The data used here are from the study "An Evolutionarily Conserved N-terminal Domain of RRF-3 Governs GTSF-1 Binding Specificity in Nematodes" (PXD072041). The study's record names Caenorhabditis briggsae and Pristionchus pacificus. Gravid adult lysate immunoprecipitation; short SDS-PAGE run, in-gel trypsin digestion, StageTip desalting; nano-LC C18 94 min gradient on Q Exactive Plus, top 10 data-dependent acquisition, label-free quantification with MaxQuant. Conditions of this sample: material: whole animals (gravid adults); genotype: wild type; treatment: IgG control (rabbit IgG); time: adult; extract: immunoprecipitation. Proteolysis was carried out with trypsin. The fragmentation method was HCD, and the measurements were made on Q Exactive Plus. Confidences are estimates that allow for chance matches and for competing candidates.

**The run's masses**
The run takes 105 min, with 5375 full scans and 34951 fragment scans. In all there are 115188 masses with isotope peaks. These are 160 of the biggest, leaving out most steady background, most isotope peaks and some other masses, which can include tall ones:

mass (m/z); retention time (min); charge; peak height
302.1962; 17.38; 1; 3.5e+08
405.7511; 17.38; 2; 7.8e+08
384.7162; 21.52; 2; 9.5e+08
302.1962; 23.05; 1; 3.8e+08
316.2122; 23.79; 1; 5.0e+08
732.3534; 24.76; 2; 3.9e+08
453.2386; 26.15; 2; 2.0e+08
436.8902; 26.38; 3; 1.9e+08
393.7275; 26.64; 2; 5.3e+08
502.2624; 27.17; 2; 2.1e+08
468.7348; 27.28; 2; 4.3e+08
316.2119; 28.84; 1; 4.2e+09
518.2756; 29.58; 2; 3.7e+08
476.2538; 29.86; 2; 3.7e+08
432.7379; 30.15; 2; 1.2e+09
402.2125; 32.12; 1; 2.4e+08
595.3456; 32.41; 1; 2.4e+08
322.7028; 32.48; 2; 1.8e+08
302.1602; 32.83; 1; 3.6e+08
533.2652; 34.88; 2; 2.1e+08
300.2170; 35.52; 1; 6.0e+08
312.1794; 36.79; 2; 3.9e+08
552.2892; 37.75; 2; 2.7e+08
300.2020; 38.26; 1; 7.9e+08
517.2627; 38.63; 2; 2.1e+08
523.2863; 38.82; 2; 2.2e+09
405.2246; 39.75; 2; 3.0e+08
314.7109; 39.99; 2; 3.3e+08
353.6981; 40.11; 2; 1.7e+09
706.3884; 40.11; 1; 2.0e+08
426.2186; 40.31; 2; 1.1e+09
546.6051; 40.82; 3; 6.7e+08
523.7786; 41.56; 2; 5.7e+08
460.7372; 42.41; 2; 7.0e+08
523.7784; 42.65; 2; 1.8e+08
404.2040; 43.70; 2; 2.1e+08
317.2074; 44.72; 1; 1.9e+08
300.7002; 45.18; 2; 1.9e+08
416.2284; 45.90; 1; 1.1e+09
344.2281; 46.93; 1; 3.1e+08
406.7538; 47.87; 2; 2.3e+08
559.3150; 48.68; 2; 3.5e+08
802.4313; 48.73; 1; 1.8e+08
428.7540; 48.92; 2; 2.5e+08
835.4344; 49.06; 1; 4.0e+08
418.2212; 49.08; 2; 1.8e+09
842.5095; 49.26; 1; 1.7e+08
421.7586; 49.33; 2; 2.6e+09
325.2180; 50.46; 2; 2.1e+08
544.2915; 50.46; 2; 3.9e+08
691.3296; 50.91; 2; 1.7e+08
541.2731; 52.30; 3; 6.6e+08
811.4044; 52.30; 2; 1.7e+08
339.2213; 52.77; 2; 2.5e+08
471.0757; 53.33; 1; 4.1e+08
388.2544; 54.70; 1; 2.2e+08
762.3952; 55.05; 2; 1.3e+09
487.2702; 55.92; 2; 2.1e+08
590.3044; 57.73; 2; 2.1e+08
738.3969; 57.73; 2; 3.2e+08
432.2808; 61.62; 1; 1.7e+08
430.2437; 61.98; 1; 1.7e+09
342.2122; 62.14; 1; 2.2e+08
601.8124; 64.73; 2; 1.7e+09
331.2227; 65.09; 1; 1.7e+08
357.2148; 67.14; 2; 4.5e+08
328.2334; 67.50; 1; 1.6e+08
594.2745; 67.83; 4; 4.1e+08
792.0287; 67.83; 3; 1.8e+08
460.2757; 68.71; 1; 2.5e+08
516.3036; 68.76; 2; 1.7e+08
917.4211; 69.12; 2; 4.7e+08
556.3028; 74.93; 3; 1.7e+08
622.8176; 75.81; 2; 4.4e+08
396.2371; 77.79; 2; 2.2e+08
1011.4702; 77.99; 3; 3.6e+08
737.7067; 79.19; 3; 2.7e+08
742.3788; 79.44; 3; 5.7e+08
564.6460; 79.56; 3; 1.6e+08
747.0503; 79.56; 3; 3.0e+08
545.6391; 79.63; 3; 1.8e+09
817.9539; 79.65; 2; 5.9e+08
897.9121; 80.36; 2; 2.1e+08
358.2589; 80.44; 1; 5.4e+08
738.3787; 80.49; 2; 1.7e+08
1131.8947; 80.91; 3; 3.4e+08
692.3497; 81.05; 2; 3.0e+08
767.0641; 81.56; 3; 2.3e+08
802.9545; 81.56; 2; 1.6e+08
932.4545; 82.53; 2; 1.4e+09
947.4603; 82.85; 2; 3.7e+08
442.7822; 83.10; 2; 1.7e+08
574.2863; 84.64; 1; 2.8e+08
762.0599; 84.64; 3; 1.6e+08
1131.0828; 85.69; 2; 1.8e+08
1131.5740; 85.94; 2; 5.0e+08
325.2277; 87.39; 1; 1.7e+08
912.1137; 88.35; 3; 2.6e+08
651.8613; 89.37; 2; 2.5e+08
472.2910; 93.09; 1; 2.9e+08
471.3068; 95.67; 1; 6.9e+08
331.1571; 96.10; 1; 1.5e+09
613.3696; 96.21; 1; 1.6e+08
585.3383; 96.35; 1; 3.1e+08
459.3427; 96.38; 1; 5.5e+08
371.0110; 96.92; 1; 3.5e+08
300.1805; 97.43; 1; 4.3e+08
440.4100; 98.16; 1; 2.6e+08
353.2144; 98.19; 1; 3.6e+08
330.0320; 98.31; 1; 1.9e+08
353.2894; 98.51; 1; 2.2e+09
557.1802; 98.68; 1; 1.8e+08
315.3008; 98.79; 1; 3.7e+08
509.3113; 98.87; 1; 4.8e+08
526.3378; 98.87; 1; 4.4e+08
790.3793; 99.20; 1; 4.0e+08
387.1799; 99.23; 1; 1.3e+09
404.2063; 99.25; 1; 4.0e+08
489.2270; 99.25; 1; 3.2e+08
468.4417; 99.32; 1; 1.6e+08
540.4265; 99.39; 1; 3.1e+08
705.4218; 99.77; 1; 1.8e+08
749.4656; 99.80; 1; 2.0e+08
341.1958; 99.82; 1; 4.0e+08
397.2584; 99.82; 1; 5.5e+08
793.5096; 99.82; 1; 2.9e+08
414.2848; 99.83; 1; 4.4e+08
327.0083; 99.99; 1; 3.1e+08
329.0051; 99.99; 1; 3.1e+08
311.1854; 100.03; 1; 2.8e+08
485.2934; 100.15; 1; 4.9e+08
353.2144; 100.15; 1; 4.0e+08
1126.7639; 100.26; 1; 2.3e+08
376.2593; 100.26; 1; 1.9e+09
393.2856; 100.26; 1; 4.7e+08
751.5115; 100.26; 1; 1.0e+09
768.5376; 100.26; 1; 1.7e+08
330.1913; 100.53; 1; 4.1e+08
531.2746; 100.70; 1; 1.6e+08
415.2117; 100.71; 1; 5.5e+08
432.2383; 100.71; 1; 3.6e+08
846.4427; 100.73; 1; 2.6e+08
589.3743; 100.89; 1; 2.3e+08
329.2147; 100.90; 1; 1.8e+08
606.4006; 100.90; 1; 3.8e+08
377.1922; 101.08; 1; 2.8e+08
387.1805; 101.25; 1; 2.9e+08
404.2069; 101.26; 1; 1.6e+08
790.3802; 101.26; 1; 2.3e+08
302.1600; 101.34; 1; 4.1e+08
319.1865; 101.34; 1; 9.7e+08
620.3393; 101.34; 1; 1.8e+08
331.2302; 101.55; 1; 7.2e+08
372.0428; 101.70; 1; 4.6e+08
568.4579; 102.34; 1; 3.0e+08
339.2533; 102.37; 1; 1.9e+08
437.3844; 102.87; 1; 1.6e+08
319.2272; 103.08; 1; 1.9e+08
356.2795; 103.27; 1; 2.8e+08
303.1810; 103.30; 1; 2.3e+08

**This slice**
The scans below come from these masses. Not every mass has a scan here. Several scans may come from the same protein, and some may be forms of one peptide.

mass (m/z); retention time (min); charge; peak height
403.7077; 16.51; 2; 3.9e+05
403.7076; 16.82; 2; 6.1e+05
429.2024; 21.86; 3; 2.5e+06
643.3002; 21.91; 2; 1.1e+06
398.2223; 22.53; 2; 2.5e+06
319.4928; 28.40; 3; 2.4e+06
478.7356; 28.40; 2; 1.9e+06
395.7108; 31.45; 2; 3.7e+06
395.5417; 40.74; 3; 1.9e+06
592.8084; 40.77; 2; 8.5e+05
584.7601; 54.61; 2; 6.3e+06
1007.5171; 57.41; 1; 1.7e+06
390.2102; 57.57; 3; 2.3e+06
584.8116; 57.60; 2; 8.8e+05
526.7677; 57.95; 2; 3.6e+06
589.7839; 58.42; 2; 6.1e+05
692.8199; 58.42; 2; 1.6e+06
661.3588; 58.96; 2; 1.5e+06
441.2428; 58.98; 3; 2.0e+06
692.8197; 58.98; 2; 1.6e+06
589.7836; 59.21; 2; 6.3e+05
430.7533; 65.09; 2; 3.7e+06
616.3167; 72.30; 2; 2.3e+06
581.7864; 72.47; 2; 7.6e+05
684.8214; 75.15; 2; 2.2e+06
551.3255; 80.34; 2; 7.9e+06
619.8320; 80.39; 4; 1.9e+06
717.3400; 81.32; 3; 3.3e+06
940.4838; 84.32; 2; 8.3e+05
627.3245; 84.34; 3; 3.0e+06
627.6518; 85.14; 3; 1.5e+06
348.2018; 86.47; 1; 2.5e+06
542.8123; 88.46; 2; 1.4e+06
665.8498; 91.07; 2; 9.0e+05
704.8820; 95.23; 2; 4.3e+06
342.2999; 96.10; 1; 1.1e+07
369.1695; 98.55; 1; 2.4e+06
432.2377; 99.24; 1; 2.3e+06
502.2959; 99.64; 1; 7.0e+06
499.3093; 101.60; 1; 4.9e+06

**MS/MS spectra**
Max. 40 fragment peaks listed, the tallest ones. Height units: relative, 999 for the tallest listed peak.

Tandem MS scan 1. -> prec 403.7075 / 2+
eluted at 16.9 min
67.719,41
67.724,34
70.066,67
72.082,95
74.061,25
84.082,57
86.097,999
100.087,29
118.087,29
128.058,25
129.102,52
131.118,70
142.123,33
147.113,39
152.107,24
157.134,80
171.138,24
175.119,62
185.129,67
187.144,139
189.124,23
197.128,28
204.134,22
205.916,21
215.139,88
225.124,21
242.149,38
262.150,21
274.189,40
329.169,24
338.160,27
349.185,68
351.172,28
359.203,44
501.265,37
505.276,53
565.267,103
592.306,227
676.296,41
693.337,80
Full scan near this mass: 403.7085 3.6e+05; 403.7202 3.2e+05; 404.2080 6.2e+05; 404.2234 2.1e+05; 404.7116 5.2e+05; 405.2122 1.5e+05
Matches:
#1 IQDVM[Oxidation]GK	secure, 99%
Protein: Vab-10 (WBGene00097822, A0A2A6BT21, Pristionchus pacificus)
Ion assignments: 72.082 (imm V) | 84.082 (imm K-NH3) | 86.097 (imm L/I) | 129.102 (y1-H2O) | 147.113 (y1) | 204.134 (y2) | 225.124 (b2-NH3) | 242.149 (b2) | 338.160 (y6-H2O++) | 351.172 (y3) | 501.265 (y5-CH4SO) | 565.267 (y5) | 676.296 (y6-NH3)

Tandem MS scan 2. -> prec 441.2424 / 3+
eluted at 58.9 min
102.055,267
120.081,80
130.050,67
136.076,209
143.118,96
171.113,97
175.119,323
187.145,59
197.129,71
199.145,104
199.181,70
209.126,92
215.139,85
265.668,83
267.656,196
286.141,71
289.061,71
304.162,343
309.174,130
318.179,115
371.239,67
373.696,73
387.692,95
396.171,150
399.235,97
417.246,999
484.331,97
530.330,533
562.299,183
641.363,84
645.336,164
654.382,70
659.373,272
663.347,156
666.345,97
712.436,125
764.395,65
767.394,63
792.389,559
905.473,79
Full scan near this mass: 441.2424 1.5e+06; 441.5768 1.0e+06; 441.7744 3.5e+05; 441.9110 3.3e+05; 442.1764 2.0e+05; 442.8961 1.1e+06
Matches:
#1 IREYTEILER	secure, 99%
Protein: Vab-10 (WBGene00097822, A0A2A6BT21, Pristionchus pacificus)
Ion assignments: 102.055 (imm E) | 136.076 (imm Y) | 175.119 (y1) | 209.126 (y3++) | 265.668 (y4++) | 304.162 (y2) | 371.239 (a3) | 387.692 (b6-H2O++) | 399.235 (b3) | 417.246 (y3) | 530.330 (y4) | 562.299 (b4) | 641.363 (y5-H2O) | 645.336 (b5-H2O) | 659.373 (y5) | 663.347 (b5) | 764.395 (a6) | 792.389 (b6) | 905.473 (b7)

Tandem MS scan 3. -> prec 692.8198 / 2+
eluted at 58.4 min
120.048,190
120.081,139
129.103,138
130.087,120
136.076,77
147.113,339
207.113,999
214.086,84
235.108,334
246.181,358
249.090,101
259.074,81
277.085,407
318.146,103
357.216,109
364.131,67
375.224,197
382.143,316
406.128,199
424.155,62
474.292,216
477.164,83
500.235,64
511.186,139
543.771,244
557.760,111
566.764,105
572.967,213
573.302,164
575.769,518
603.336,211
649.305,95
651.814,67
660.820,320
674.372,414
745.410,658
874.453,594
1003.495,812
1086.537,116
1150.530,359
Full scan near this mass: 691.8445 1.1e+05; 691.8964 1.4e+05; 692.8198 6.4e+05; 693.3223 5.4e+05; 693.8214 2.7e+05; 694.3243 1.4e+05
Matches:
#1 SFM[Oxidation]EEAAEVEVK	secure, 99%
Protein: Vab-10 (WBGene00097822, A0A2A6BT21, Pristionchus pacificus)
Ion assignments: 120.081 (imm F) | 129.103 (y1-H2O) | 130.087 (y1-NH3) | 147.113 (y1) | 207.113 (a2) | 235.108 (b2) | 246.181 (y2) | 249.090 (internal M[Oxidation]E-CO) | 259.074 (internal M[Oxidation]E-H2O) | 277.085 (internal M[Oxidation]E) | 318.146 (b3-CH4SO) | 357.216 (y3-H2O) | 364.131 (b3-H2O) | 375.224 (y3) | 382.143 (b3) | 406.128 (internal M[Oxidation]EE) | 424.155 (internal FM[Oxidation]E) | 474.292 (y4) | 477.164 (internal M[Oxidation]EEA) | 511.186 (b4) | 543.771 (y10-CH4SO++) | 566.764 (y10-H2O++) | 575.769 (y10++) | 603.336 (y5) | 649.305 (y11++) | 660.820 (prec-CH4SO++) | 674.372 (y6) | 745.410 (y7) | 874.453 (y8) | 1003.495 (y9) | 1086.537 (y10-CH4SO) | 1150.530 (y10)

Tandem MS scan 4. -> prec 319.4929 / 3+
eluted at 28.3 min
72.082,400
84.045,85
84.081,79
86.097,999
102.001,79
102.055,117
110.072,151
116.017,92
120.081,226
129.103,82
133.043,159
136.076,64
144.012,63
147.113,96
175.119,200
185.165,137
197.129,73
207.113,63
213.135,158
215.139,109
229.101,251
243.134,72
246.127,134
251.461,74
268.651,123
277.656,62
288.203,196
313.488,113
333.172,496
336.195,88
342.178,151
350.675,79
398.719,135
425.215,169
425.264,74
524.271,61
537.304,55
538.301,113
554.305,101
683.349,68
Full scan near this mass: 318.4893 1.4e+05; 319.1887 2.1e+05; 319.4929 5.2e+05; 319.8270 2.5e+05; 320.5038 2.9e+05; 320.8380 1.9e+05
Matches:
#1 C[Carbamidomethyl]LEEHLR	secure, 99%
Protein: Vab-10 (WBGene00097822, A0A2A6BT21, Pristionchus pacificus)
Ion assignments: 84.045 (imm E-H2O) | 86.097 (imm L/I) | 102.055 (imm E) | 110.072 (imm H) | 133.043 (a1) | 175.119 (y1) | 213.135 (y3++) | 215.139 (internal LE-CO) | 243.134 (internal LE) | 246.127 (a2) | 268.651 (y4-H2O++) | 277.656 (y4++) | 288.203 (y2) | 313.488 (prec-H2O+++) | 333.172 (y5-H2O++) | 342.178 (y5++) | 398.719 (y6++) | 425.264 (y3) | 554.305 (y4) | 683.349 (y5)

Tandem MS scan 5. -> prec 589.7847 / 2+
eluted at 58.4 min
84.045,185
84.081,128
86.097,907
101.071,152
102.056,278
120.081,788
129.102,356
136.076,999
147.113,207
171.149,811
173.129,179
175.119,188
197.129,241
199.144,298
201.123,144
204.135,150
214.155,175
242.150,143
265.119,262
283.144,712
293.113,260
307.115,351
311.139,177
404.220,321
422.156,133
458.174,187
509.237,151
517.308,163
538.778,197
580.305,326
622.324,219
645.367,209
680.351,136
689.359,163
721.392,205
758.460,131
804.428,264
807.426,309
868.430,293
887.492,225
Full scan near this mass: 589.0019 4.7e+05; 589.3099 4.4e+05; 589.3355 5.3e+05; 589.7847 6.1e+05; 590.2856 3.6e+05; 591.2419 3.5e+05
Matches:
#1 FYM[Oxidation]VLNTM[Oxidation]K	secure, 99%
Protein: Vab-10 (WBGene00097822, A0A2A6BT21, Pristionchus pacificus)
Ion assignments: 84.081 (imm K-NH3) | 86.097 (imm L/I) | 120.081 (imm F) | 129.102 (y1-H2O) | 136.076 (imm Y) | 147.113 (y1) | 283.144 (a2) | 311.139 (b2) | 458.174 (b3) | 509.237 (y4) | 622.324 (y5) | 721.392 (y6) | 804.428 (y7-CH4SO) | 868.430 (y7)
Probable second peptide in the scan: YEELQITAGR (2+, m/z 590.31): 175.119 (y1) | 293.113 (b2) | 422.156 (b3) | 517.308 (y5) | 645.367 (y6) | 887.492 (y8)

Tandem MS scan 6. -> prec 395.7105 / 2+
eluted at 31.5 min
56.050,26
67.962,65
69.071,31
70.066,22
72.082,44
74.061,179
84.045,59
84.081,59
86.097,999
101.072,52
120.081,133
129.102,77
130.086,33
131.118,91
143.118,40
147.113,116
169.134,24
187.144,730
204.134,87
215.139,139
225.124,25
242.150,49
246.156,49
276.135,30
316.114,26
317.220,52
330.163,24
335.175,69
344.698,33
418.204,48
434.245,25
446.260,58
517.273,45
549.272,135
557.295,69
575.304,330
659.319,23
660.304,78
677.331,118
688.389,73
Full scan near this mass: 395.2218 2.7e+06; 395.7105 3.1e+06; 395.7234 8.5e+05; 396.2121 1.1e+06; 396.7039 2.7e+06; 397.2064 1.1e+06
Relative to scan 1, the neutral mass is about 15.99 Da lighter. The peaks in common include that scan's b2, y1 and y2. Shifted by that mass: scan 1's y3 to 335.175, y5 to 549.272.
Matches:
#1 IQDVMGK	secure, 99%
Protein: Vab-10 (WBGene00097822, A0A2A6BT21, Pristionchus pacificus)
Ion assignments: 72.082 (imm V) | 84.045 (imm Q-NH3) | 84.081 (imm K-NH3) | 86.097 (imm L/I) | 101.072 (imm Q) | 129.102 (y1-H2O) | 130.086 (y1-NH3) | 147.113 (y1) | 204.134 (y2) | 225.124 (b2-NH3) | 242.150 (b2) | 330.163 (y6-H2O++) | 335.175 (y3) | 434.245 (y4) | 549.272 (y5) | 659.319 (y6-H2O) | 660.304 (y6-NH3) | 677.331 (y6)

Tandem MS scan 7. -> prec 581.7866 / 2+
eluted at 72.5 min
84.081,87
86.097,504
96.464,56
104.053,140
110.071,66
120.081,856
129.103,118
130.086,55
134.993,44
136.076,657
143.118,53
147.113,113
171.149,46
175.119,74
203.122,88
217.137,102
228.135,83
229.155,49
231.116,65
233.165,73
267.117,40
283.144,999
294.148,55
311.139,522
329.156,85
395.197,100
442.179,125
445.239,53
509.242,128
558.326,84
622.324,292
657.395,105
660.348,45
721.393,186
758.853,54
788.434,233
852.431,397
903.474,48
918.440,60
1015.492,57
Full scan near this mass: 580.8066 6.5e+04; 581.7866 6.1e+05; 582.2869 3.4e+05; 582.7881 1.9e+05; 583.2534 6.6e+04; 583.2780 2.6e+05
Relative to scan 5, the neutral mass is about 16.00 Da lighter. Recurring here: scan 5's b2, y1, y4, y5 and y6. Moved by the same mass: scan 5's b3 to 442.179, y7 to 852.431.
Matches:
#1 FYMVLNTM[Oxidation]K	secure, 99%
Protein: Vab-10 (WBGene00097822, A0A2A6BT21, Pristionchus pacificus)
Ion assignments: 84.081 (imm K-NH3) | 86.097 (imm L/I) | 104.053 (imm M) | 120.081 (imm F) | 129.103 (y1-H2O) | 130.086 (y1-NH3) | 136.076 (imm Y) | 147.113 (y1) | 203.122 (internal MV-CO) | 228.135 (internal LN) | 231.116 (internal MV) | 283.144 (a2) | 294.148 (y2) | 311.139 (b2) | 395.197 (y3) | 442.179 (b3) | 445.239 (y4-CH4SO) | 509.242 (y4) | 558.326 (y5-CH4SO) | 622.324 (y5) | 657.395 (y6-CH4SO) | 721.393 (y6) | 788.434 (y7-CH4SO) | 852.431 (y7) | 1015.492 (y8)

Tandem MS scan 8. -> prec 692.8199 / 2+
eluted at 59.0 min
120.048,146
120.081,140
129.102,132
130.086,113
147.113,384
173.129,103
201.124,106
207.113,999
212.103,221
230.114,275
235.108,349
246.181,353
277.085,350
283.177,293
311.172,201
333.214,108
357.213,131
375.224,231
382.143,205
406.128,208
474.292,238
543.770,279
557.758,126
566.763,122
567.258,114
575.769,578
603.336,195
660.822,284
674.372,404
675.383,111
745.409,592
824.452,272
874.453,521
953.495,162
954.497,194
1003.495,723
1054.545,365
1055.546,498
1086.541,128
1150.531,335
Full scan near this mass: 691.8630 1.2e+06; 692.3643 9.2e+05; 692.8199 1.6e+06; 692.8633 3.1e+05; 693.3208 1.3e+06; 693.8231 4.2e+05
Same precursor as scan 3. Shared peaks include that scan's y4, y5, y6, y7, y8, y9, y10 and y10++.
Matches:
#1 SFM[Oxidation]EEAAEVEVK	secure, 99%
Protein: Vab-10 (WBGene00097822, A0A2A6BT21, Pristionchus pacificus)
Ion assignments: 120.081 (imm F) | 129.102 (y1-H2O) | 130.086 (y1-NH3) | 147.113 (y1) | 207.113 (a2) | 235.108 (b2) | 246.181 (y2) | 277.085 (internal M[Oxidation]E) | 357.213 (y3-H2O) | 375.224 (y3) | 382.143 (b3) | 406.128 (internal M[Oxidation]EE) | 474.292 (y4) | 543.770 (y10-CH4SO++) | 566.763 (y10-H2O++) | 567.258 (y10-NH3++) | 575.769 (y10++) | 603.336 (y5) | 660.822 (prec-CH4SO++) | 674.372 (y6) | 745.409 (y7) | 874.453 (y8) | 1003.495 (y9) | 1150.531 (y10)
Probable second peptide in the scan: AGTVTEGTGYLSVK (2+, m/z 691.86): 230.114 (b3) | 333.214 (y3) | 824.452 (y8) | 953.495 (y9) | 1054.545 (y10)

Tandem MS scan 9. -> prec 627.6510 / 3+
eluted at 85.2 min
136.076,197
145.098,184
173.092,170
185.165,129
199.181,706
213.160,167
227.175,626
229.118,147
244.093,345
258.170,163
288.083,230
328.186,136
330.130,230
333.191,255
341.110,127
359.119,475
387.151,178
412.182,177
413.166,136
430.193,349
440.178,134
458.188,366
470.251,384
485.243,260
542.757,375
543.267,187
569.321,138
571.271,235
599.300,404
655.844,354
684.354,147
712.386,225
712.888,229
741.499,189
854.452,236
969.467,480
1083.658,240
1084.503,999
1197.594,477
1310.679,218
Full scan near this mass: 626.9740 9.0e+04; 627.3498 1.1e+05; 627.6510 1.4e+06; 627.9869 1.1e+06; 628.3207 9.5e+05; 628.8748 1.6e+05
Matches:
#1 AGDDVILLDN[Deamidated]GDLVHWK	secure, 99%
Protein: Vab-10 (WBGene00097822, A0A2A6BT21, Pristionchus pacificus)
Ion assignments: 185.165 (internal VI-CO) | 199.181 (internal IL-CO) | 213.160 (internal VI) | 227.175 (internal IL) | 229.118 (internal LD) | 244.093 (b3) | 288.083 (internal GDD) | 328.186 (internal DVI) | 330.130 (internal DDV) | 333.191 (y2) | 341.110 (b4-H2O) | 359.119 (b4) | 387.151 (internal GDDV) | 430.193 (a5) | 440.178 (b5-H2O) | 458.188 (b5) | 470.251 (y3) | 485.243 (y8++) | 542.757 (y9++) | 569.321 (y4) | 571.271 (b6) | 599.300 (y10++) | 655.844 (y11++) | 684.354 (b7) | 712.386 (y12++) | 712.888 (y12++ M+1) | 854.452 (y7) | 969.467 (y8) | 1084.503 (b11) | 1197.594 (y10) | 1310.679 (y11)

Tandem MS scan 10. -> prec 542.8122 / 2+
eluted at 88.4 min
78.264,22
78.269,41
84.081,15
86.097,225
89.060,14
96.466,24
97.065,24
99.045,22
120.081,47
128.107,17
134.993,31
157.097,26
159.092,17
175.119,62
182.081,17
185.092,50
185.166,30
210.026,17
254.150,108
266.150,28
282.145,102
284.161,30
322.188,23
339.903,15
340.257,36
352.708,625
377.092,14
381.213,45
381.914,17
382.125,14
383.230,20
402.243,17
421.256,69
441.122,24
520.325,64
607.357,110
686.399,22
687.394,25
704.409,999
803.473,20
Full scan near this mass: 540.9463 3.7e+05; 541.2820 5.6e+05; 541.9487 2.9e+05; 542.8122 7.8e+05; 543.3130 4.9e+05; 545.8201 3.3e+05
Matches:
#1 [Gln->pyro-Glu]-QGIVPSVVFR	secure, 99%
Protein: Vab-10 (WBGene00097822, A0A2A6BT21, Pristionchus pacificus)
Ion assignments: 86.097 (imm L/I) | 120.081 (imm F) | 157.097 (internal PS-CO) | 175.119 (y1) | 185.092 (internal PS) | 254.150 (a3) | 266.150 (internal VPS-H2O) | 282.145 (b3) | 284.161 (internal VPS) | 322.188 (y2) | 352.708 (y6++) | 381.213 (b4) | 383.230 (internal VPSV) | 402.243 (y7++) | 421.256 (y3) | 520.325 (y4) | 607.357 (y5) | 686.399 (y6-H2O) | 704.409 (y6) | 803.473 (y7)

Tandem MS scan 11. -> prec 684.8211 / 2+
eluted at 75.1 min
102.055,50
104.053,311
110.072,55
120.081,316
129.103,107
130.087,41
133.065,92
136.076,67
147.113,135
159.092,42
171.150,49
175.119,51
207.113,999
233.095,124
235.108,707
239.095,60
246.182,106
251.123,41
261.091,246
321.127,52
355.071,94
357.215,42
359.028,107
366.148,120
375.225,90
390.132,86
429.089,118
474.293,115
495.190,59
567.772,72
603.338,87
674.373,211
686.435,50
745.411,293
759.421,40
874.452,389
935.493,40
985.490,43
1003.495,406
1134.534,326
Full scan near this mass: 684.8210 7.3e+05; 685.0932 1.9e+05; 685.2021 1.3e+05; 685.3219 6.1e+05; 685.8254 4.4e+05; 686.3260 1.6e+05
Against scan 3, the neutral mass is about 16.00 Da lighter. Shared peaks include that scan's y2, y3, y4, y5, y6, y7, y8 and y9. Shifted by that mass, divided by the ion's charge: scan 3's b3 to 366.148, b4 to 495.190, y10 to 1134.534, y10++ to 567.772.
Matches:
#1 SFMEEAAEVEVK	secure, 99%
Protein: Vab-10 (WBGene00097822, A0A2A6BT21, Pristionchus pacificus)
Ion assignments: 102.055 (imm E) | 104.053 (imm M) | 120.081 (imm F) | 129.103 (y1-H2O) | 130.087 (y1-NH3) | 147.113 (y1) | 207.113 (a2) | 233.095 (internal ME-CO) | 235.108 (b2) | 246.182 (y2) | 261.091 (internal ME) | 357.215 (y3-H2O) | 366.148 (b3) | 375.225 (y3) | 390.132 (internal MEE) | 474.293 (y4) | 495.190 (b4) | 567.772 (y10++) | 603.338 (y5) | 674.373 (y6) | 745.411 (y7) | 874.452 (y8) | 985.490 (y9-H2O) | 1003.495 (y9) | 1134.534 (y10)

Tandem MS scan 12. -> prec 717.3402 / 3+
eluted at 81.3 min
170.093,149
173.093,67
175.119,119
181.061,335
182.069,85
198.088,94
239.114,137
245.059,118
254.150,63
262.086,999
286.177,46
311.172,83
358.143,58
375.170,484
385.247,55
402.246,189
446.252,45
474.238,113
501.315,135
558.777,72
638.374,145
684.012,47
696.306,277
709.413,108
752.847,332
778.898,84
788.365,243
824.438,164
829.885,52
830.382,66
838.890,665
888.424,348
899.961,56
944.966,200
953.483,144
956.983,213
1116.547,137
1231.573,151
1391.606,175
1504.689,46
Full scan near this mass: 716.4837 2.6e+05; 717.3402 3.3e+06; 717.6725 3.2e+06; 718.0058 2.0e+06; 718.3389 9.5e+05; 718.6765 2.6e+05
Matches:
#1 NM[Oxidation]LVTALC[Carbamidomethyl]DYEDAHVNIR	secure, 99%
Protein: Vab-10 (WBGene00097822, A0A2A6BT21, Pristionchus pacificus)
Ion assignments: 173.093 (internal TA) | 175.119 (y1) | 198.088 (b2-CH4SO) | 245.059 (b2-NH3) | 262.086 (b2) | 286.177 (internal TAL) | 311.172 (b3-CH4SO) | 358.143 (b3-NH3) | 375.170 (b3) | 385.247 (internal LVTA) | 402.246 (y3) | 474.238 (b4) | 501.315 (y4) | 558.777 (y9++) | 638.374 (y5) | 696.306 (y11++) | 709.413 (y6) | 752.847 (y12++) | 788.365 (y13++) | 824.438 (y7) | 829.885 (y14-H2O++) | 830.382 (y14-NH3++) | 838.890 (y14++) | 888.424 (y15++) | 944.966 (y16++) | 953.483 (y8) | 1116.547 (y9) | 1231.573 (y10) | 1391.606 (y11) | 1504.689 (y12)

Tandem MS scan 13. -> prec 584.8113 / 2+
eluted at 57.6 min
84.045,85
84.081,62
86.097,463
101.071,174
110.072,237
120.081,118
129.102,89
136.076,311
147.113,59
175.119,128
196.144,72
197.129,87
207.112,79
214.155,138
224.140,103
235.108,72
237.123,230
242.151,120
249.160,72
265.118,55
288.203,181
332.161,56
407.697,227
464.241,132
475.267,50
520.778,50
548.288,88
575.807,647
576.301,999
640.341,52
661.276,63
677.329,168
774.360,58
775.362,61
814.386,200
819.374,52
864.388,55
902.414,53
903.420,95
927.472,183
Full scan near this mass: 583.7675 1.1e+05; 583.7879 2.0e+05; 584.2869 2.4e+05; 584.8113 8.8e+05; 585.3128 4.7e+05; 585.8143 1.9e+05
Matches:
#1 QLLHEMELR	secure, 99%
Protein: Vab-10 (WBGene00097822, A0A2A6BT21, Pristionchus pacificus)
Ion assignments: 84.045 (imm E-H2O) | 86.097 (imm L/I) | 101.071 (a1) | 110.072 (imm H) | 175.119 (y1) | 214.155 (a2) | 224.140 (b2-H2O) | 242.151 (b2) | 288.203 (y2) | 407.697 (y6++) | 464.241 (y7++) | 475.267 (b4-NH3) | 520.778 (y8++) | 548.288 (y4) | 575.807 (prec-H2O++) | 576.301 (prec-NH3++) | 677.329 (y5) | 814.386 (y6) | 864.388 (b7-NH3) | 927.472 (y7)

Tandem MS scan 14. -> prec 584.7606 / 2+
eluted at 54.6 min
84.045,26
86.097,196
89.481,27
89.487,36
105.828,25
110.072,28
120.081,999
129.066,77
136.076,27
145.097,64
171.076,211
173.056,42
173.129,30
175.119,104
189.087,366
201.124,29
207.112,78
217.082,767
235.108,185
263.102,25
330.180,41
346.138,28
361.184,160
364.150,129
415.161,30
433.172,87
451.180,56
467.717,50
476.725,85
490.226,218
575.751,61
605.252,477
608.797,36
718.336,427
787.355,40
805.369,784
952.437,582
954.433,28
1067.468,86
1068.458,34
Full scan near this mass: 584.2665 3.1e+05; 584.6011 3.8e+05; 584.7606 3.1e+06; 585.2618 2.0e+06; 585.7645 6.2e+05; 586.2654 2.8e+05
Matches:
#1 TDFSLDEGER	secure, 99%
Protein: Vab-10 (WBGene00097822, A0A2A6BT21, Pristionchus pacificus)
Ion assignments: 84.045 (imm E-H2O) | 86.097 (imm L/I) | 120.081 (imm F) | 173.129 (internal SL-CO) | 175.119 (y1) | 189.087 (a2) | 201.124 (internal SL) | 207.112 (internal FS-CO) | 217.082 (b2) | 235.108 (internal FS) | 263.102 (internal DF) | 346.138 (b3-H2O) | 361.184 (y3) | 364.150 (b3) | 433.172 (b4-H2O) | 451.180 (b4) | 467.717 (y8-H2O++) | 476.725 (y8++) | 490.226 (y4) | 575.751 (prec-H2O++) | 605.252 (y5) | 718.336 (y6) | 787.355 (y7-H2O) | 805.369 (y7) | 952.437 (y8) | 1067.468 (y9)

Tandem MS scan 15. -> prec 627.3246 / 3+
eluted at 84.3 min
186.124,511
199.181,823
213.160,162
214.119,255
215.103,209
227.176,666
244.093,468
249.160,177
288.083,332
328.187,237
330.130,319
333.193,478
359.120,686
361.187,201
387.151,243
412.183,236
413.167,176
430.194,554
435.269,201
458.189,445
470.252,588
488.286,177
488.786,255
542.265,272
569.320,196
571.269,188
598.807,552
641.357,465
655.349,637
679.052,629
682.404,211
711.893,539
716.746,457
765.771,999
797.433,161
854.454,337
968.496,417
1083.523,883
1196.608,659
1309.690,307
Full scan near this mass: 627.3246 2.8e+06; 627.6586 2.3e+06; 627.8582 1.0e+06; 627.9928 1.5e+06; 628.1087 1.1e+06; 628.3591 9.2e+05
Against scan 9, the neutral mass is about 0.98 Da lighter. The peaks in common include that scan's b3, b4, b5, b6, y2, y3, y4 and y7. Moved by the same mass, divided by the ion's charge: scan 9's b11 to 1083.523, y8 to 968.496, y9++ to 542.265, y10 to 1196.608, y10++ to 598.807.
Matches:
#1 AGDDVILLDNGDLVHWK	secure, 99%
Protein: Vab-10 (WBGene00097822, A0A2A6BT21, Pristionchus pacificus)
Ion assignments: 199.181 (internal IL-CO) | 213.160 (internal VI) | 215.103 (internal DV) | 227.176 (internal IL) | 244.093 (b3) | 288.083 (internal GDD) | 328.187 (internal DVI) | 330.130 (internal DDV) | 333.193 (y2) | 359.120 (b4) | 387.151 (internal GDDV) | 430.194 (a5) | 458.189 (b5) | 470.252 (y3) | 542.265 (y9++) | 569.320 (y4) | 571.269 (b6) | 598.807 (y10++) | 655.349 (y11++) | 682.404 (y5) | 711.893 (y12++) | 854.454 (y7) | 968.496 (y8) | 1083.523 (b11) | 1196.608 (y10) | 1309.690 (y11)

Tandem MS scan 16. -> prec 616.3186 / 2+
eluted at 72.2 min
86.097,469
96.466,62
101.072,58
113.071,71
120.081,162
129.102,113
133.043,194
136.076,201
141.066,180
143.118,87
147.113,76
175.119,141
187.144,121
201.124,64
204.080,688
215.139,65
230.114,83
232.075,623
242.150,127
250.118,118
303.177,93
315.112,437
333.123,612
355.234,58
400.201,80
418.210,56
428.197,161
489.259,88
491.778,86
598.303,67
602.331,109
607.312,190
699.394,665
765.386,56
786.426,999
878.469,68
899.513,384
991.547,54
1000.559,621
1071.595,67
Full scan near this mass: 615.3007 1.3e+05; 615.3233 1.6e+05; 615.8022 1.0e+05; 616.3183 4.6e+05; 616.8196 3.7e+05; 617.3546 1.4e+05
Matches:
#1 C[Carbamidomethyl]ATISPLWQR	secure, 99%
Protein: Vab-10 (WBGene00097822, A0A2A6BT21, Pristionchus pacificus)
Ion assignments: 86.097 (imm L/I) | 101.072 (imm Q) | 133.043 (a1) | 175.119 (y1) | 187.144 (internal TI-CO) | 201.124 (internal IS) | 204.080 (a2) | 215.139 (internal TI) | 232.075 (b2) | 303.177 (y2) | 315.112 (b3-H2O) | 333.123 (b3) | 428.197 (b4-H2O) | 489.259 (y3) | 491.778 (y8-H2O++) | 607.312 (prec-H2O++) | 699.394 (y5) | 786.426 (y6) | 899.513 (y7) | 1000.559 (y8) | 1071.595 (y9)

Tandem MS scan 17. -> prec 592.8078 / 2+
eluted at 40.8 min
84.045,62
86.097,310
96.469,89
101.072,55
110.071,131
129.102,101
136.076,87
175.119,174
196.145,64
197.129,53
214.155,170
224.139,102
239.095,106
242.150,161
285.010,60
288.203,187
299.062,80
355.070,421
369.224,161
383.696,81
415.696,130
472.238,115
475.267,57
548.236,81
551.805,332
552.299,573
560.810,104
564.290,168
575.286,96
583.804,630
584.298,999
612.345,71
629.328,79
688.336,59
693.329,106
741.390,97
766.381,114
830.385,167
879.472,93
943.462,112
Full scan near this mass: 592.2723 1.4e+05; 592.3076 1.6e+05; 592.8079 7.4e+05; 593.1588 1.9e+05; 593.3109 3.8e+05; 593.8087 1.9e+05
Relative to scan 13, the neutral mass is about 15.99 Da heavier. Shared peaks include scan 13's b2, y1 and y2. Moved by the same mass, divided by the ion's charge: that scan's y5 to 693.329, y6 to 830.385, y6++ to 415.696, y7 to 943.462, y7++ to 472.238.
Matches:
#1 QLLHEM[Oxidation]ELR	secure, 99%
Protein: Vab-10 (WBGene00097822, A0A2A6BT21, Pristionchus pacificus)
Ion assignments: 84.045 (imm E-H2O) | 86.097 (imm L/I) | 101.072 (a1) | 110.071 (imm H) | 175.119 (y1) | 214.155 (a2) | 224.139 (b2-H2O) | 242.150 (b2) | 288.203 (y2) | 383.696 (y6-CH4SO++) | 415.696 (y6++) | 472.238 (y7++) | 475.267 (b4-NH3) | 560.810 (prec-CH4SO++) | 583.804 (prec-H2O++) | 584.298 (prec-NH3++) | 629.328 (y5-CH4SO) | 693.329 (y5) | 766.381 (y6-CH4SO) | 830.385 (y6) | 879.472 (y7-CH4SO) | 943.462 (y7)

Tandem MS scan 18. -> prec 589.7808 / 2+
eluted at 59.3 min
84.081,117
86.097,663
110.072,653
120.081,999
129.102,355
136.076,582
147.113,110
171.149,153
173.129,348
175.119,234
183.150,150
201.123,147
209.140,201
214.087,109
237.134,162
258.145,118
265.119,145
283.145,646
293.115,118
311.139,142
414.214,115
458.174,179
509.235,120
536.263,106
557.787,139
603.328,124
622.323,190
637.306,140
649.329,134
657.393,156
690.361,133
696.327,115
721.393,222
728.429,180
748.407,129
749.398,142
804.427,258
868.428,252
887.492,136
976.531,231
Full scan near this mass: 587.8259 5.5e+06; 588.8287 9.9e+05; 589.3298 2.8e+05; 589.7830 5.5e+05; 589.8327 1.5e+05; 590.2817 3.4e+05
Same precursor as scan 5. Shared peaks include that scan's b2, b3, y1, y4, y5, y6 and y7.
Matches:
#1 FYM[Oxidation]VLNTM[Oxidation]K	probable, 90%
Protein: Vab-10 (WBGene00097822, A0A2A6BT21, Pristionchus pacificus)
Ion assignments: 84.081 (imm K-NH3) | 86.097 (imm L/I) | 120.081 (imm F) | 129.102 (y1-H2O) | 136.076 (imm Y) | 147.113 (y1) | 283.145 (a2) | 311.139 (b2) | 458.174 (b3) | 509.235 (y4) | 557.787 (prec-CH4SO++) | 622.323 (y5) | 657.393 (y6-CH4SO) | 721.393 (y6) | 804.427 (y7-CH4SO) | 868.428 (y7)

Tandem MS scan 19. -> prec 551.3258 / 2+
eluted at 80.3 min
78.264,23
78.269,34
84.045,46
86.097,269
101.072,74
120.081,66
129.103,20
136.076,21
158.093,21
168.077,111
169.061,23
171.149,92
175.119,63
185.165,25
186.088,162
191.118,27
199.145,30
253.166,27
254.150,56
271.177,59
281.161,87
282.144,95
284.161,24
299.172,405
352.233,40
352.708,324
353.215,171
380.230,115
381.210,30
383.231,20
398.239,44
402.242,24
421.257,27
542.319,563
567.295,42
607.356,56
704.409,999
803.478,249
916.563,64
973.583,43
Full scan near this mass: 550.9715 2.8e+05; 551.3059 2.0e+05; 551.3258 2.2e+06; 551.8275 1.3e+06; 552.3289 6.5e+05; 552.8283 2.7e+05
Against scan 10, the neutral mass is about 17.03 Da heavier. Shared peaks include scan 10's y1, y3, y5, y6, y6++, y7 and y7++. Shifted by that mass: scan 10's b3 to 299.172, b4 to 398.239.
Matches:
#1 QGIVPSVVFR	secure, 99%
Protein: Vab-10 (WBGene00097822, A0A2A6BT21, Pristionchus pacificus)
Ion assignments: 84.045 (imm Q-NH3) | 86.097 (imm L/I) | 101.072 (a1) | 120.081 (imm F) | 158.093 (a2) | 168.077 (b2-H2O) | 169.061 (b2-NH3) | 171.149 (internal VV-CO) | 175.119 (y1) | 186.088 (b2) | 199.145 (internal VV) | 271.177 (a3) | 281.161 (b3-H2O) | 282.144 (b3-NH3) | 284.161 (internal VPS) | 299.172 (b3) | 352.708 (y6++) | 380.230 (b4-H2O) | 381.210 (b4-NH3) | 383.231 (internal VPSV) | 398.239 (b4) | 402.242 (y7++) | 421.257 (y3) | 542.319 (prec-H2O++) | 607.356 (y5) | 704.409 (y6) | 803.478 (y7) | 916.563 (y8) | 973.583 (y9)

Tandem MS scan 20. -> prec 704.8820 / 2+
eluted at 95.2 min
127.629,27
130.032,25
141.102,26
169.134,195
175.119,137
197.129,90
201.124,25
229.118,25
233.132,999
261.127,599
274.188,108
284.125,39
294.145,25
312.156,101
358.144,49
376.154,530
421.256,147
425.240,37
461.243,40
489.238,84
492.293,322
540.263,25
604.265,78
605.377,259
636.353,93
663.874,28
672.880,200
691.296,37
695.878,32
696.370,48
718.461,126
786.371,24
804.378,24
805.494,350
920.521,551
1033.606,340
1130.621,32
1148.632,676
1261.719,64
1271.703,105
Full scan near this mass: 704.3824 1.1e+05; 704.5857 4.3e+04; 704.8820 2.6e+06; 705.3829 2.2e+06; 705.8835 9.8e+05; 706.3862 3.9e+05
Matches:
#1 M[Oxidation]LDLDSLIAFVR	secure, 99%
Protein: Vab-10 (WBGene00097822, A0A2A6BT21, Pristionchus pacificus)
Ion assignments: 175.119 (y1) | 197.129 (b2-CH4SO) | 201.124 (internal SL) | 229.118 (internal LD) | 233.132 (a2) | 261.127 (b2) | 274.188 (y2) | 312.156 (b3-CH4SO) | 358.144 (b3-H2O) | 376.154 (b3) | 421.256 (y3) | 425.240 (b4-CH4SO) | 461.243 (a4) | 489.238 (b4) | 492.293 (y4) | 540.263 (b5-CH4SO) | 604.265 (b5) | 605.377 (y5) | 672.880 (prec-CH4SO++) | 691.296 (b6) | 695.878 (prec-H2O++) | 696.370 (prec-NH3++) | 718.461 (y6) | 786.371 (b7-H2O) | 804.378 (b7) | 805.494 (y7) | 920.521 (y8) | 1033.606 (y9) | 1130.621 (y10-H2O) | 1148.632 (y10) | 1261.719 (y11)

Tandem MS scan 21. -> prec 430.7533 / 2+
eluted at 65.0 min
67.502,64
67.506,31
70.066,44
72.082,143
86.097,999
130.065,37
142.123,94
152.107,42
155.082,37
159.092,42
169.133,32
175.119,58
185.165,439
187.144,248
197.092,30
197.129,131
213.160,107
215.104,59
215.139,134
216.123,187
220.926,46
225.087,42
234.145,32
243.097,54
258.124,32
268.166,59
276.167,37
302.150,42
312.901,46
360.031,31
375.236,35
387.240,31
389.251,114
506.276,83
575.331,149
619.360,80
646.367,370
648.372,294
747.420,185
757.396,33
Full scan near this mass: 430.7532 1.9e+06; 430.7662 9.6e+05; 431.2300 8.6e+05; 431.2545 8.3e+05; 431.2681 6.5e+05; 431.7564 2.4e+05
Matches:
#1 LTAWLTR	secure, 99%
Protein: Vab-10 (WBGene00097822, A0A2A6BT21, Pristionchus pacificus)
Ion assignments: 86.097 (imm L/I) | 159.092 (imm W) | 175.119 (y1) | 187.144 (a2) | 197.129 (b2-H2O) | 215.139 (b2) | 258.124 (internal AW) | 268.166 (b3-H2O) | 276.167 (y2) | 389.251 (y3) | 575.331 (y4) | 646.367 (y5) | 747.420 (y6)

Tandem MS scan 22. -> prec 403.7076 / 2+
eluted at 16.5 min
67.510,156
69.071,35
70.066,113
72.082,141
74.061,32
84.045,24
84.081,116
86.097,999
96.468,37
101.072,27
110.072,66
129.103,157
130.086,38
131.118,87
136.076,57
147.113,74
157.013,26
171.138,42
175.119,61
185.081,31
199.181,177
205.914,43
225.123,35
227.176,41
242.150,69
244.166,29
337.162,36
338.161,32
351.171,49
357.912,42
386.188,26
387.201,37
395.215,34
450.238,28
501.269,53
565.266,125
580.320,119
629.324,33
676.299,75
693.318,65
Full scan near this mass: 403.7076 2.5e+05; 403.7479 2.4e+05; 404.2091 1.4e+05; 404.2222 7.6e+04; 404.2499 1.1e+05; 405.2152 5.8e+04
Same precursor as scan 1 and at about the same time. The peaks in common include scan 1's b2, y1, y3 and y5.
Matches:
#1 IQDVM[Oxidation]GK	secure, 99%
Protein: Vab-10 (WBGene00097822, A0A2A6BT21, Pristionchus pacificus)
Ion assignments: 72.082 (imm V) | 84.045 (imm Q-NH3) | 84.081 (imm K-NH3) | 86.097 (imm L/I) | 101.072 (imm Q) | 129.103 (y1-H2O) | 130.086 (y1-NH3) | 147.113 (y1) | 225.123 (b2-NH3) | 242.150 (b2) | 338.161 (y6-H2O++) | 351.171 (y3) | 450.238 (y4) | 501.269 (y5-CH4SO) | 565.266 (y5) | 629.324 (y6-CH4SO) | 676.299 (y6-NH3) | 693.318 (y6)

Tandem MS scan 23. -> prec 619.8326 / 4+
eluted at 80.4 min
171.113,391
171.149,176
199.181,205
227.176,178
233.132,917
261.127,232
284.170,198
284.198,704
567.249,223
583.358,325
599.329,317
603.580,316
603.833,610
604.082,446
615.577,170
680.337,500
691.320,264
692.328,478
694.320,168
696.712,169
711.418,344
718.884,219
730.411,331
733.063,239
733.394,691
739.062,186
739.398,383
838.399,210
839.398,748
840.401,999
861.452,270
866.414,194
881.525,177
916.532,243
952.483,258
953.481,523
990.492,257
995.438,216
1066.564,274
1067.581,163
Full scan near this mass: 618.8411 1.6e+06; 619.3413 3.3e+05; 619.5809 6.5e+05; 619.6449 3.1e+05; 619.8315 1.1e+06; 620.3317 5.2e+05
Matches:
#1 M[Oxidation]LQELDNLKEHLNGIQSVIHK with an M+1 precursor	favoured, 80%
Protein: Vab-10 (WBGene00097822, A0A2A6BT21, Pristionchus pacificus), if the peptide is right
Ion assignments: 233.132 (a2) | 261.127 (b2) | 284.170 (y2) | 583.358 (y5) | 603.580 (prec-CH4SO++++) | 603.833 (prec-CH4SO++++ M+1) | 604.082 (prec-CH4SO++++ M+2) | 711.418 (y6) | 739.062 (y19+++) | 739.398 (y19+++ M+1) | 881.525 (y8) | 990.492 (b17++)

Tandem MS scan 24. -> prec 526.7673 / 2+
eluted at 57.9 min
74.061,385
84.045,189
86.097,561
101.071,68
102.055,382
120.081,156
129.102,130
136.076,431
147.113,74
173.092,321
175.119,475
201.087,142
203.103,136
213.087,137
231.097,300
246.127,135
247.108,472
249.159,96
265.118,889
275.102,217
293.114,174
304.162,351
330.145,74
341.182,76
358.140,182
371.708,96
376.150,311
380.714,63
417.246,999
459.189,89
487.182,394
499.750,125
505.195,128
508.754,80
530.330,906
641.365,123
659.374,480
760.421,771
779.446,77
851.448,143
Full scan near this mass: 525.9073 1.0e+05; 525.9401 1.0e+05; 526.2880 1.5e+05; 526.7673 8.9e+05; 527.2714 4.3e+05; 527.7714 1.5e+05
Against scan 2, this peptide measures about 269.19 Da lighter. The peaks in common include scan 2's y1, y2, y3, y4 and y5. Shifted by that mass: that scan's b4 to 293.114 (b2 here).
Matches:
#1 EYTEILER	secure, 99%
Protein: Vab-10 (WBGene00097822, A0A2A6BT21, Pristionchus pacificus)
Ion assignments: 74.061 (imm T) | 84.045 (imm E-H2O) | 86.097 (imm L/I) | 102.055 (a1) | 136.076 (imm Y) | 175.119 (y1) | 203.103 (internal TE-CO) | 213.087 (internal TE-H2O) | 231.097 (internal TE) | 265.118 (a2) | 275.102 (b2-H2O) | 293.114 (b2) | 304.162 (y2) | 371.708 (y6-H2O++) | 376.150 (b3-H2O) | 380.714 (y6++) | 417.246 (y3) | 505.195 (b4-H2O) | 530.330 (y4) | 641.365 (y5-H2O) | 659.374 (y5) | 760.421 (y6)

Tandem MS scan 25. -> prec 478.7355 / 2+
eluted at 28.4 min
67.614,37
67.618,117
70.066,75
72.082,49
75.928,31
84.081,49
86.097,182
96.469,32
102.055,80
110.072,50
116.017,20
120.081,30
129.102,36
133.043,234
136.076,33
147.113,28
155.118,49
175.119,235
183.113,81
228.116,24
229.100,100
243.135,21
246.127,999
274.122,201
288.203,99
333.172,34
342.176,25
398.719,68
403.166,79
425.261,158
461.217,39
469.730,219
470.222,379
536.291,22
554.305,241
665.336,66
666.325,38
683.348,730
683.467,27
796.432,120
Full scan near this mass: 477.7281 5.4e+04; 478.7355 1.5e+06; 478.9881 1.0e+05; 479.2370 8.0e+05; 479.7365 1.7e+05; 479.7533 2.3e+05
The same neutral mass as scan 4, in a different charge state and at about the same time. Shared peaks include that scan's y1, y2, y3, y4, y5, y5++ and y6++.
Matches:
#1 C[Carbamidomethyl]LEEHLR	secure, 99%
Protein: Vab-10 (WBGene00097822, A0A2A6BT21, Pristionchus pacificus)
Ion assignments: 86.097 (imm L/I) | 102.055 (imm E) | 110.072 (imm H) | 133.043 (a1) | 175.119 (y1) | 243.135 (internal LE) | 246.127 (a2) | 274.122 (b2) | 288.203 (y2) | 333.172 (y5-H2O++) | 342.176 (y5++) | 398.719 (y6++) | 403.166 (b3) | 425.261 (y3) | 469.730 (prec-H2O++) | 470.222 (prec-NH3++) | 536.291 (y4-H2O) | 554.305 (y4) | 665.336 (y5-H2O) | 666.325 (y5-NH3) | 683.348 (y5) | 796.432 (y6)

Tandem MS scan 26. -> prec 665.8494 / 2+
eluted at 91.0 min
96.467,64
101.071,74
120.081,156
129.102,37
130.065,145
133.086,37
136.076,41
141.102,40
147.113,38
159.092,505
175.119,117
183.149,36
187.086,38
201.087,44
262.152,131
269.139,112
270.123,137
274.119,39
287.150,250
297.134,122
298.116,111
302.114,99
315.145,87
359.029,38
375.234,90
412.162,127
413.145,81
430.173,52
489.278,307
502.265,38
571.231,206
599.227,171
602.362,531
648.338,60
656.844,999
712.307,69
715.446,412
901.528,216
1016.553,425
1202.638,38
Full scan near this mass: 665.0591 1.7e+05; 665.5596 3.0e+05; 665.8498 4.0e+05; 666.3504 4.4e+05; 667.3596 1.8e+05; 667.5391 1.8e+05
Matches:
#1 QWDWLLNLSR	secure, 99%
Protein: Vab-10 (WBGene00097822, A0A2A6BT21, Pristionchus pacificus)
Ion assignments: 101.071 (a1) | 159.092 (imm W) | 175.119 (y1) | 262.152 (y2) | 274.119 (internal WD-CO) | 287.150 (a2) | 297.134 (b2-H2O) | 298.116 (b2-NH3) | 302.114 (internal WD) | 315.145 (b2) | 375.234 (y3) | 412.162 (b3-H2O) | 413.145 (b3-NH3) | 430.173 (b3) | 489.278 (y4) | 599.227 (b4-NH3) | 602.362 (y5) | 656.844 (prec-H2O++) | 712.307 (b5-NH3) | 715.446 (y6) | 901.528 (y7) | 1016.553 (y8) | 1202.638 (y9)

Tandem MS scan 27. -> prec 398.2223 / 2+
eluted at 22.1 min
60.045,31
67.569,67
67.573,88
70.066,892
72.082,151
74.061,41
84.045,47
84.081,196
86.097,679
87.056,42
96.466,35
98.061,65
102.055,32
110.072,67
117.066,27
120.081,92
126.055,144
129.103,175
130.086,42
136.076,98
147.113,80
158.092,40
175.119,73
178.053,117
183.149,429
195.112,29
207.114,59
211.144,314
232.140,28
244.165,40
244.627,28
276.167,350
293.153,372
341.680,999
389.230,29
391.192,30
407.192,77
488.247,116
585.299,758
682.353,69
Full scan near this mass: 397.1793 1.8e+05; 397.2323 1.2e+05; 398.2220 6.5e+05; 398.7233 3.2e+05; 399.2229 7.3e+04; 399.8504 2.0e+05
Matches:
#1 IPPPDTR	secure, 99%
Protein: Vab-10 (WBGene00097822, A0A2A6BT21, Pristionchus pacificus)
Ion assignments: 70.066 (imm P) | 74.061 (imm T) | 86.097 (imm L/I) | 158.092 (y1-NH3) | 175.119 (y1) | 183.149 (a2) | 195.112 (internal PP) | 211.144 (b2) | 244.627 (y4++) | 276.167 (y2) | 293.153 (y5++) | 341.680 (y6++) | 391.192 (y3) | 407.192 (internal PPPD) | 488.247 (y4) | 585.299 (y5) | 682.353 (y6)

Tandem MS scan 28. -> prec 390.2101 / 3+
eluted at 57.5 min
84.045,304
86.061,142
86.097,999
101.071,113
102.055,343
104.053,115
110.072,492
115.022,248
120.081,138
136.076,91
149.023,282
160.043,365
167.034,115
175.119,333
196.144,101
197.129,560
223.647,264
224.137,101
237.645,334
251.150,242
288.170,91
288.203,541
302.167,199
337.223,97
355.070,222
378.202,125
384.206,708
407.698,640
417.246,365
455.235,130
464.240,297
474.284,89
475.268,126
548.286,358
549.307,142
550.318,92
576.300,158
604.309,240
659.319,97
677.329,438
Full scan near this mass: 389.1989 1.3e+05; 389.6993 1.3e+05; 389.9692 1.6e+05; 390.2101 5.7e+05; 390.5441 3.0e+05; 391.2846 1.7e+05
Same neutral mass as scan 13, at another charge and at about the same time. Shared peaks include scan 13's y1, y2, y4, y5, y6++ and y7++.
Matches:
#1 QLLHEMELR	secure, 99%
Protein: Vab-10 (WBGene00097822, A0A2A6BT21, Pristionchus pacificus)
Ion assignments: 84.045 (imm E-H2O) | 86.097 (imm L/I) | 101.071 (a1) | 102.055 (imm E) | 104.053 (imm M) | 110.072 (imm H) | 175.119 (y1) | 224.137 (b2-H2O) | 237.645 (b4-H2O++) | 251.150 (internal LH) | 288.203 (y2) | 302.167 (b5-H2O++) | 337.223 (b3-H2O) | 384.206 (prec-H2O+++) | 407.698 (y6++) | 417.246 (y3) | 455.235 (y7-H2O++) | 464.240 (y7++) | 474.284 (b4-H2O) | 475.268 (b4-NH3) | 548.286 (y4) | 604.309 (b5-NH3) | 659.319 (y5-H2O) | 677.329 (y5)

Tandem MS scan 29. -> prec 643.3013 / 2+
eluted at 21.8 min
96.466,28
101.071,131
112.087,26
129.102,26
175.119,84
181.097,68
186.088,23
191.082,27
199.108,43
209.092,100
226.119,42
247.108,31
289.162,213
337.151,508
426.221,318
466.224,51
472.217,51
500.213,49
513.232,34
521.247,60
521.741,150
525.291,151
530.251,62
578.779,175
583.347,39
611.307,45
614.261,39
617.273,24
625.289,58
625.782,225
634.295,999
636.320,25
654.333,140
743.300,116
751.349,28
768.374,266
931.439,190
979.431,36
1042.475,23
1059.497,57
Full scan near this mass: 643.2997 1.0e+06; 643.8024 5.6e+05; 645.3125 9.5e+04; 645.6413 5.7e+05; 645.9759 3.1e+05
Matches:
#1 EPQYNEVHNR	secure, 99%
Protein: Vab-10 (WBGene00097822, A0A2A6BT21, Pristionchus pacificus)
Ion assignments: 101.071 (imm Q) | 112.087 (imm R-NH3) | 175.119 (y1) | 199.108 (a2) | 209.092 (b2-H2O) | 226.119 (internal PQ) | 289.162 (y2) | 337.151 (b3-H2O) | 426.221 (y3) | 466.224 (y7++) | 500.213 (b4-H2O) | 521.247 (y8-H2O++) | 521.741 (y8-NH3++) | 525.291 (y4) | 530.251 (y8++) | 578.779 (y9++) | 614.261 (b5-H2O) | 634.295 (prec-H2O++) | 636.320 (y5-H2O) | 654.333 (y5) | 743.300 (b6-H2O) | 751.349 (y6-NH3) | 768.374 (y6) | 931.439 (y7) | 979.431 (b8-H2O) | 1042.475 (y8-NH3) | 1059.497 (y8)

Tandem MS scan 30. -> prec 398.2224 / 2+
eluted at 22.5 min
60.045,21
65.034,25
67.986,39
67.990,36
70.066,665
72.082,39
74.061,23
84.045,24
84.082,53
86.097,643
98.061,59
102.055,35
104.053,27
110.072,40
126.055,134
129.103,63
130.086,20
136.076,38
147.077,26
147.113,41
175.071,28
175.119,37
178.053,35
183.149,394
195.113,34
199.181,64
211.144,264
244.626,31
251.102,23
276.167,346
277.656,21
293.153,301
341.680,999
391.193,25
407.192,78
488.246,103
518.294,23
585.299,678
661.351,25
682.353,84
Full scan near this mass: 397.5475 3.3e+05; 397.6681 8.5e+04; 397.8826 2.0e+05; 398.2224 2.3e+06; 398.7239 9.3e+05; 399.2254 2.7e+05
Same precursor as scan 27 and at about the same time. Recurring here: that scan's y2, y3, y4, y4++, y5, y5++, y6 and y6++.
Matches:
#1 IPPPDTR	secure, 98%
Protein: Vab-10 (WBGene00097822, A0A2A6BT21, Pristionchus pacificus)
Ion assignments: 70.066 (imm P) | 74.061 (imm T) | 86.097 (imm L/I) | 175.119 (y1) | 183.149 (a2) | 195.113 (internal PP) | 211.144 (b2) | 244.626 (y4++) | 276.167 (y2) | 293.153 (y5++) | 341.680 (y6++) | 391.193 (y3) | 407.192 (internal PPPD) | 488.246 (y4) | 585.299 (y5) | 682.353 (y6)

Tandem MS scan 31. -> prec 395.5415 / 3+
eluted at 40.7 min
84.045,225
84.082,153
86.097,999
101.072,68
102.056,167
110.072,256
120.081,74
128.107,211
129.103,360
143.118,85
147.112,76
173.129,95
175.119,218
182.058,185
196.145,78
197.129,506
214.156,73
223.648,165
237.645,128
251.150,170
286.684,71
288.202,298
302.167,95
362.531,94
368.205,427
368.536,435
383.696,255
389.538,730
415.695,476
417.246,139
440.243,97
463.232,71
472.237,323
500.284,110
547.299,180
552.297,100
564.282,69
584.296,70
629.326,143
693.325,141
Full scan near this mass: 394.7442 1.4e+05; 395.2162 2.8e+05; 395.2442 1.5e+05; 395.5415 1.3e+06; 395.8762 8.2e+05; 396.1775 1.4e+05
Same neutral mass as scan 17, in a different charge state and at about the same time. The peaks in common include scan 17's y1, y2, y5, y6++ and y7++.
Matches:
#1 QLLHEM[Oxidation]ELR	secure, 99%
Protein: Vab-10 (WBGene00097822, A0A2A6BT21, Pristionchus pacificus)
Ion assignments: 84.045 (imm E-H2O) | 86.097 (imm L/I) | 101.072 (a1) | 102.056 (imm E) | 110.072 (imm H) | 175.119 (y1) | 214.156 (a2) | 237.645 (b4-H2O++) | 251.150 (internal LH) | 288.202 (y2) | 302.167 (b5-H2O++) | 383.696 (y6-CH4SO++) | 389.538 (prec-H2O+++) | 415.695 (y6++) | 417.246 (y3) | 463.232 (y7-H2O++) | 472.237 (y7++) | 500.284 (y4-CH4SO) | 564.282 (y4) | 629.326 (y5-CH4SO) | 693.325 (y5)

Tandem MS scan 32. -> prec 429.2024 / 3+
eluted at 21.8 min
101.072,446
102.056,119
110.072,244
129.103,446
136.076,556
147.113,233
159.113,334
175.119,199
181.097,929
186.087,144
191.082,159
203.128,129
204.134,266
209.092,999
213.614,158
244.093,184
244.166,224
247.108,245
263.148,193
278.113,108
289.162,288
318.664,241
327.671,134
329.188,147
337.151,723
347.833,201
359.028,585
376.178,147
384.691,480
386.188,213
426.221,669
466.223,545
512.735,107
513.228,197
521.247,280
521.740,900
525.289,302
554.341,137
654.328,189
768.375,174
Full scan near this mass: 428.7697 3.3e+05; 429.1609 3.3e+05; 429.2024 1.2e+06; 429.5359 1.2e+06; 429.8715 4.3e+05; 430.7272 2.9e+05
The same neutral mass as scan 29, in a different charge state and at about the same time. The peaks in common include scan 29's y1, y2, y3, y4, y5, y6 and y7++.
Matches:
#1 EPQYNEVHNR	secure, 99%
Protein: Vab-10 (WBGene00097822, A0A2A6BT21, Pristionchus pacificus)
Ion assignments: 101.072 (imm Q) | 102.056 (a1) | 110.072 (imm H) | 136.076 (imm Y) | 175.119 (y1) | 209.092 (b2-H2O) | 213.614 (y3++) | 244.093 (internal NE) | 263.148 (y4++) | 278.113 (internal YN) | 289.162 (y2) | 318.664 (y5-H2O++) | 327.671 (y5++) | 337.151 (b3-H2O) | 376.178 (y6-NH3++) | 384.691 (y6++) | 386.188 (y9+++) | 426.221 (y3) | 466.223 (y7++) | 521.247 (y8-H2O++) | 521.740 (y8-NH3++) | 525.289 (y4) | 654.328 (y5) | 768.375 (y6)

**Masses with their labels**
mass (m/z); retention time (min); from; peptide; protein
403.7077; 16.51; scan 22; IQDVM[Oxidation]GK; Vab-10 (A0A2A6BT21)
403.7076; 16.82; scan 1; IQDVM[Oxidation]GK; Vab-10 (A0A2A6BT21)
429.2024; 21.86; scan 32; EPQYNEVHNR; Vab-10 (A0A2A6BT21)
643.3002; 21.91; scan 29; EPQYNEVHNR; Vab-10 (A0A2A6BT21)
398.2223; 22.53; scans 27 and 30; IPPPDTR; Vab-10 (A0A2A6BT21)
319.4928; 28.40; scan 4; C[Carbamidomethyl]LEEHLR; Vab-10 (A0A2A6BT21)
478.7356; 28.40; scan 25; C[Carbamidomethyl]LEEHLR; Vab-10 (A0A2A6BT21)
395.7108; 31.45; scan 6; IQDVMGK; Vab-10 (A0A2A6BT21)
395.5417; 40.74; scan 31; QLLHEM[Oxidation]ELR; Vab-10 (A0A2A6BT21)
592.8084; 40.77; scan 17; QLLHEM[Oxidation]ELR; Vab-10 (A0A2A6BT21)
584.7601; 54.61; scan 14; TDFSLDEGER; Vab-10 (A0A2A6BT21)
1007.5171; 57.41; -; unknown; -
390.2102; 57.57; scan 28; QLLHEMELR; Vab-10 (A0A2A6BT21)
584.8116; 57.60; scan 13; QLLHEMELR; Vab-10 (A0A2A6BT21)
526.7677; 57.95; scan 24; EYTEILER; Vab-10 (A0A2A6BT21)
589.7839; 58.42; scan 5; FYM[Oxidation]VLNTM[Oxidation]K; Vab-10 (A0A2A6BT21)
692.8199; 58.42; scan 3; SFM[Oxidation]EEAAEVEVK; Vab-10 (A0A2A6BT21)
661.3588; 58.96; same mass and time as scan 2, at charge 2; IREYTEILER; Vab-10 (A0A2A6BT21)
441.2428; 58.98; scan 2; IREYTEILER; Vab-10 (A0A2A6BT21)
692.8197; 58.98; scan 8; SFM[Oxidation]EEAAEVEVK; Vab-10 (A0A2A6BT21)
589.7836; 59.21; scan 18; FYM[Oxidation]VLNTM[Oxidation]K; Vab-10 (A0A2A6BT21)
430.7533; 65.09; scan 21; LTAWLTR; Vab-10 (A0A2A6BT21)
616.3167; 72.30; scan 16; C[Carbamidomethyl]ATISPLWQR; Vab-10 (A0A2A6BT21)
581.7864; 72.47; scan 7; FYMVLNTM[Oxidation]K; Vab-10 (A0A2A6BT21)
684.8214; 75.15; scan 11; SFMEEAAEVEVK; Vab-10 (A0A2A6BT21)
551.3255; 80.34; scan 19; QGIVPSVVFR; Vab-10 (A0A2A6BT21)
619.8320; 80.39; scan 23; M[Oxidation]LQELDNLKEHLNGIQSVIHK with an M+1 precursor (uncertain); Vab-10 (A0A2A6BT21), if the peptide is right
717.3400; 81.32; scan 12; NM[Oxidation]LVTALC[Carbamidomethyl]DYEDAHVNIR; Vab-10 (A0A2A6BT21)
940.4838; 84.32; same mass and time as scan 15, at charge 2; AGDDVILLDNGDLVHWK; Vab-10 (A0A2A6BT21)
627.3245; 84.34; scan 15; AGDDVILLDNGDLVHWK; Vab-10 (A0A2A6BT21)
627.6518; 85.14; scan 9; AGDDVILLDN[Deamidated]GDLVHWK; Vab-10 (A0A2A6BT21)
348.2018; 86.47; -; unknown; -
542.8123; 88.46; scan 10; [Gln->pyro-Glu]-QGIVPSVVFR; Vab-10 (A0A2A6BT21)
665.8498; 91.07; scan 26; QWDWLLNLSR; Vab-10 (A0A2A6BT21)
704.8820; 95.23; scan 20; M[Oxidation]LDLDSLIAFVR; Vab-10 (A0A2A6BT21)
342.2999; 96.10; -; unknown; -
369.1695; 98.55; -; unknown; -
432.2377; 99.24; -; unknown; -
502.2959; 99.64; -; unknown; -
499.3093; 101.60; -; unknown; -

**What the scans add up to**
- Scans 1, 2, 3, 4, 5, 6, 7, 8, 9, 10, 11, 12, 13, 14, 15, 16, 17, 18, 19, 20, 21, 22, 24, 25, 26, 27, 28, 29, 30, 31 and 32: 17 peptides of Vab-10 (WBGene00097822, A0A2A6BT21, Pristionchus pacificus). These scans cover residues 1225-1236, 1274-1292, 1317-1333, 1340-1361, 1366-1375, 1401-1410, 1417-1482 and 1503-1511 of its 7585 residues. Scan 23 may belong here too.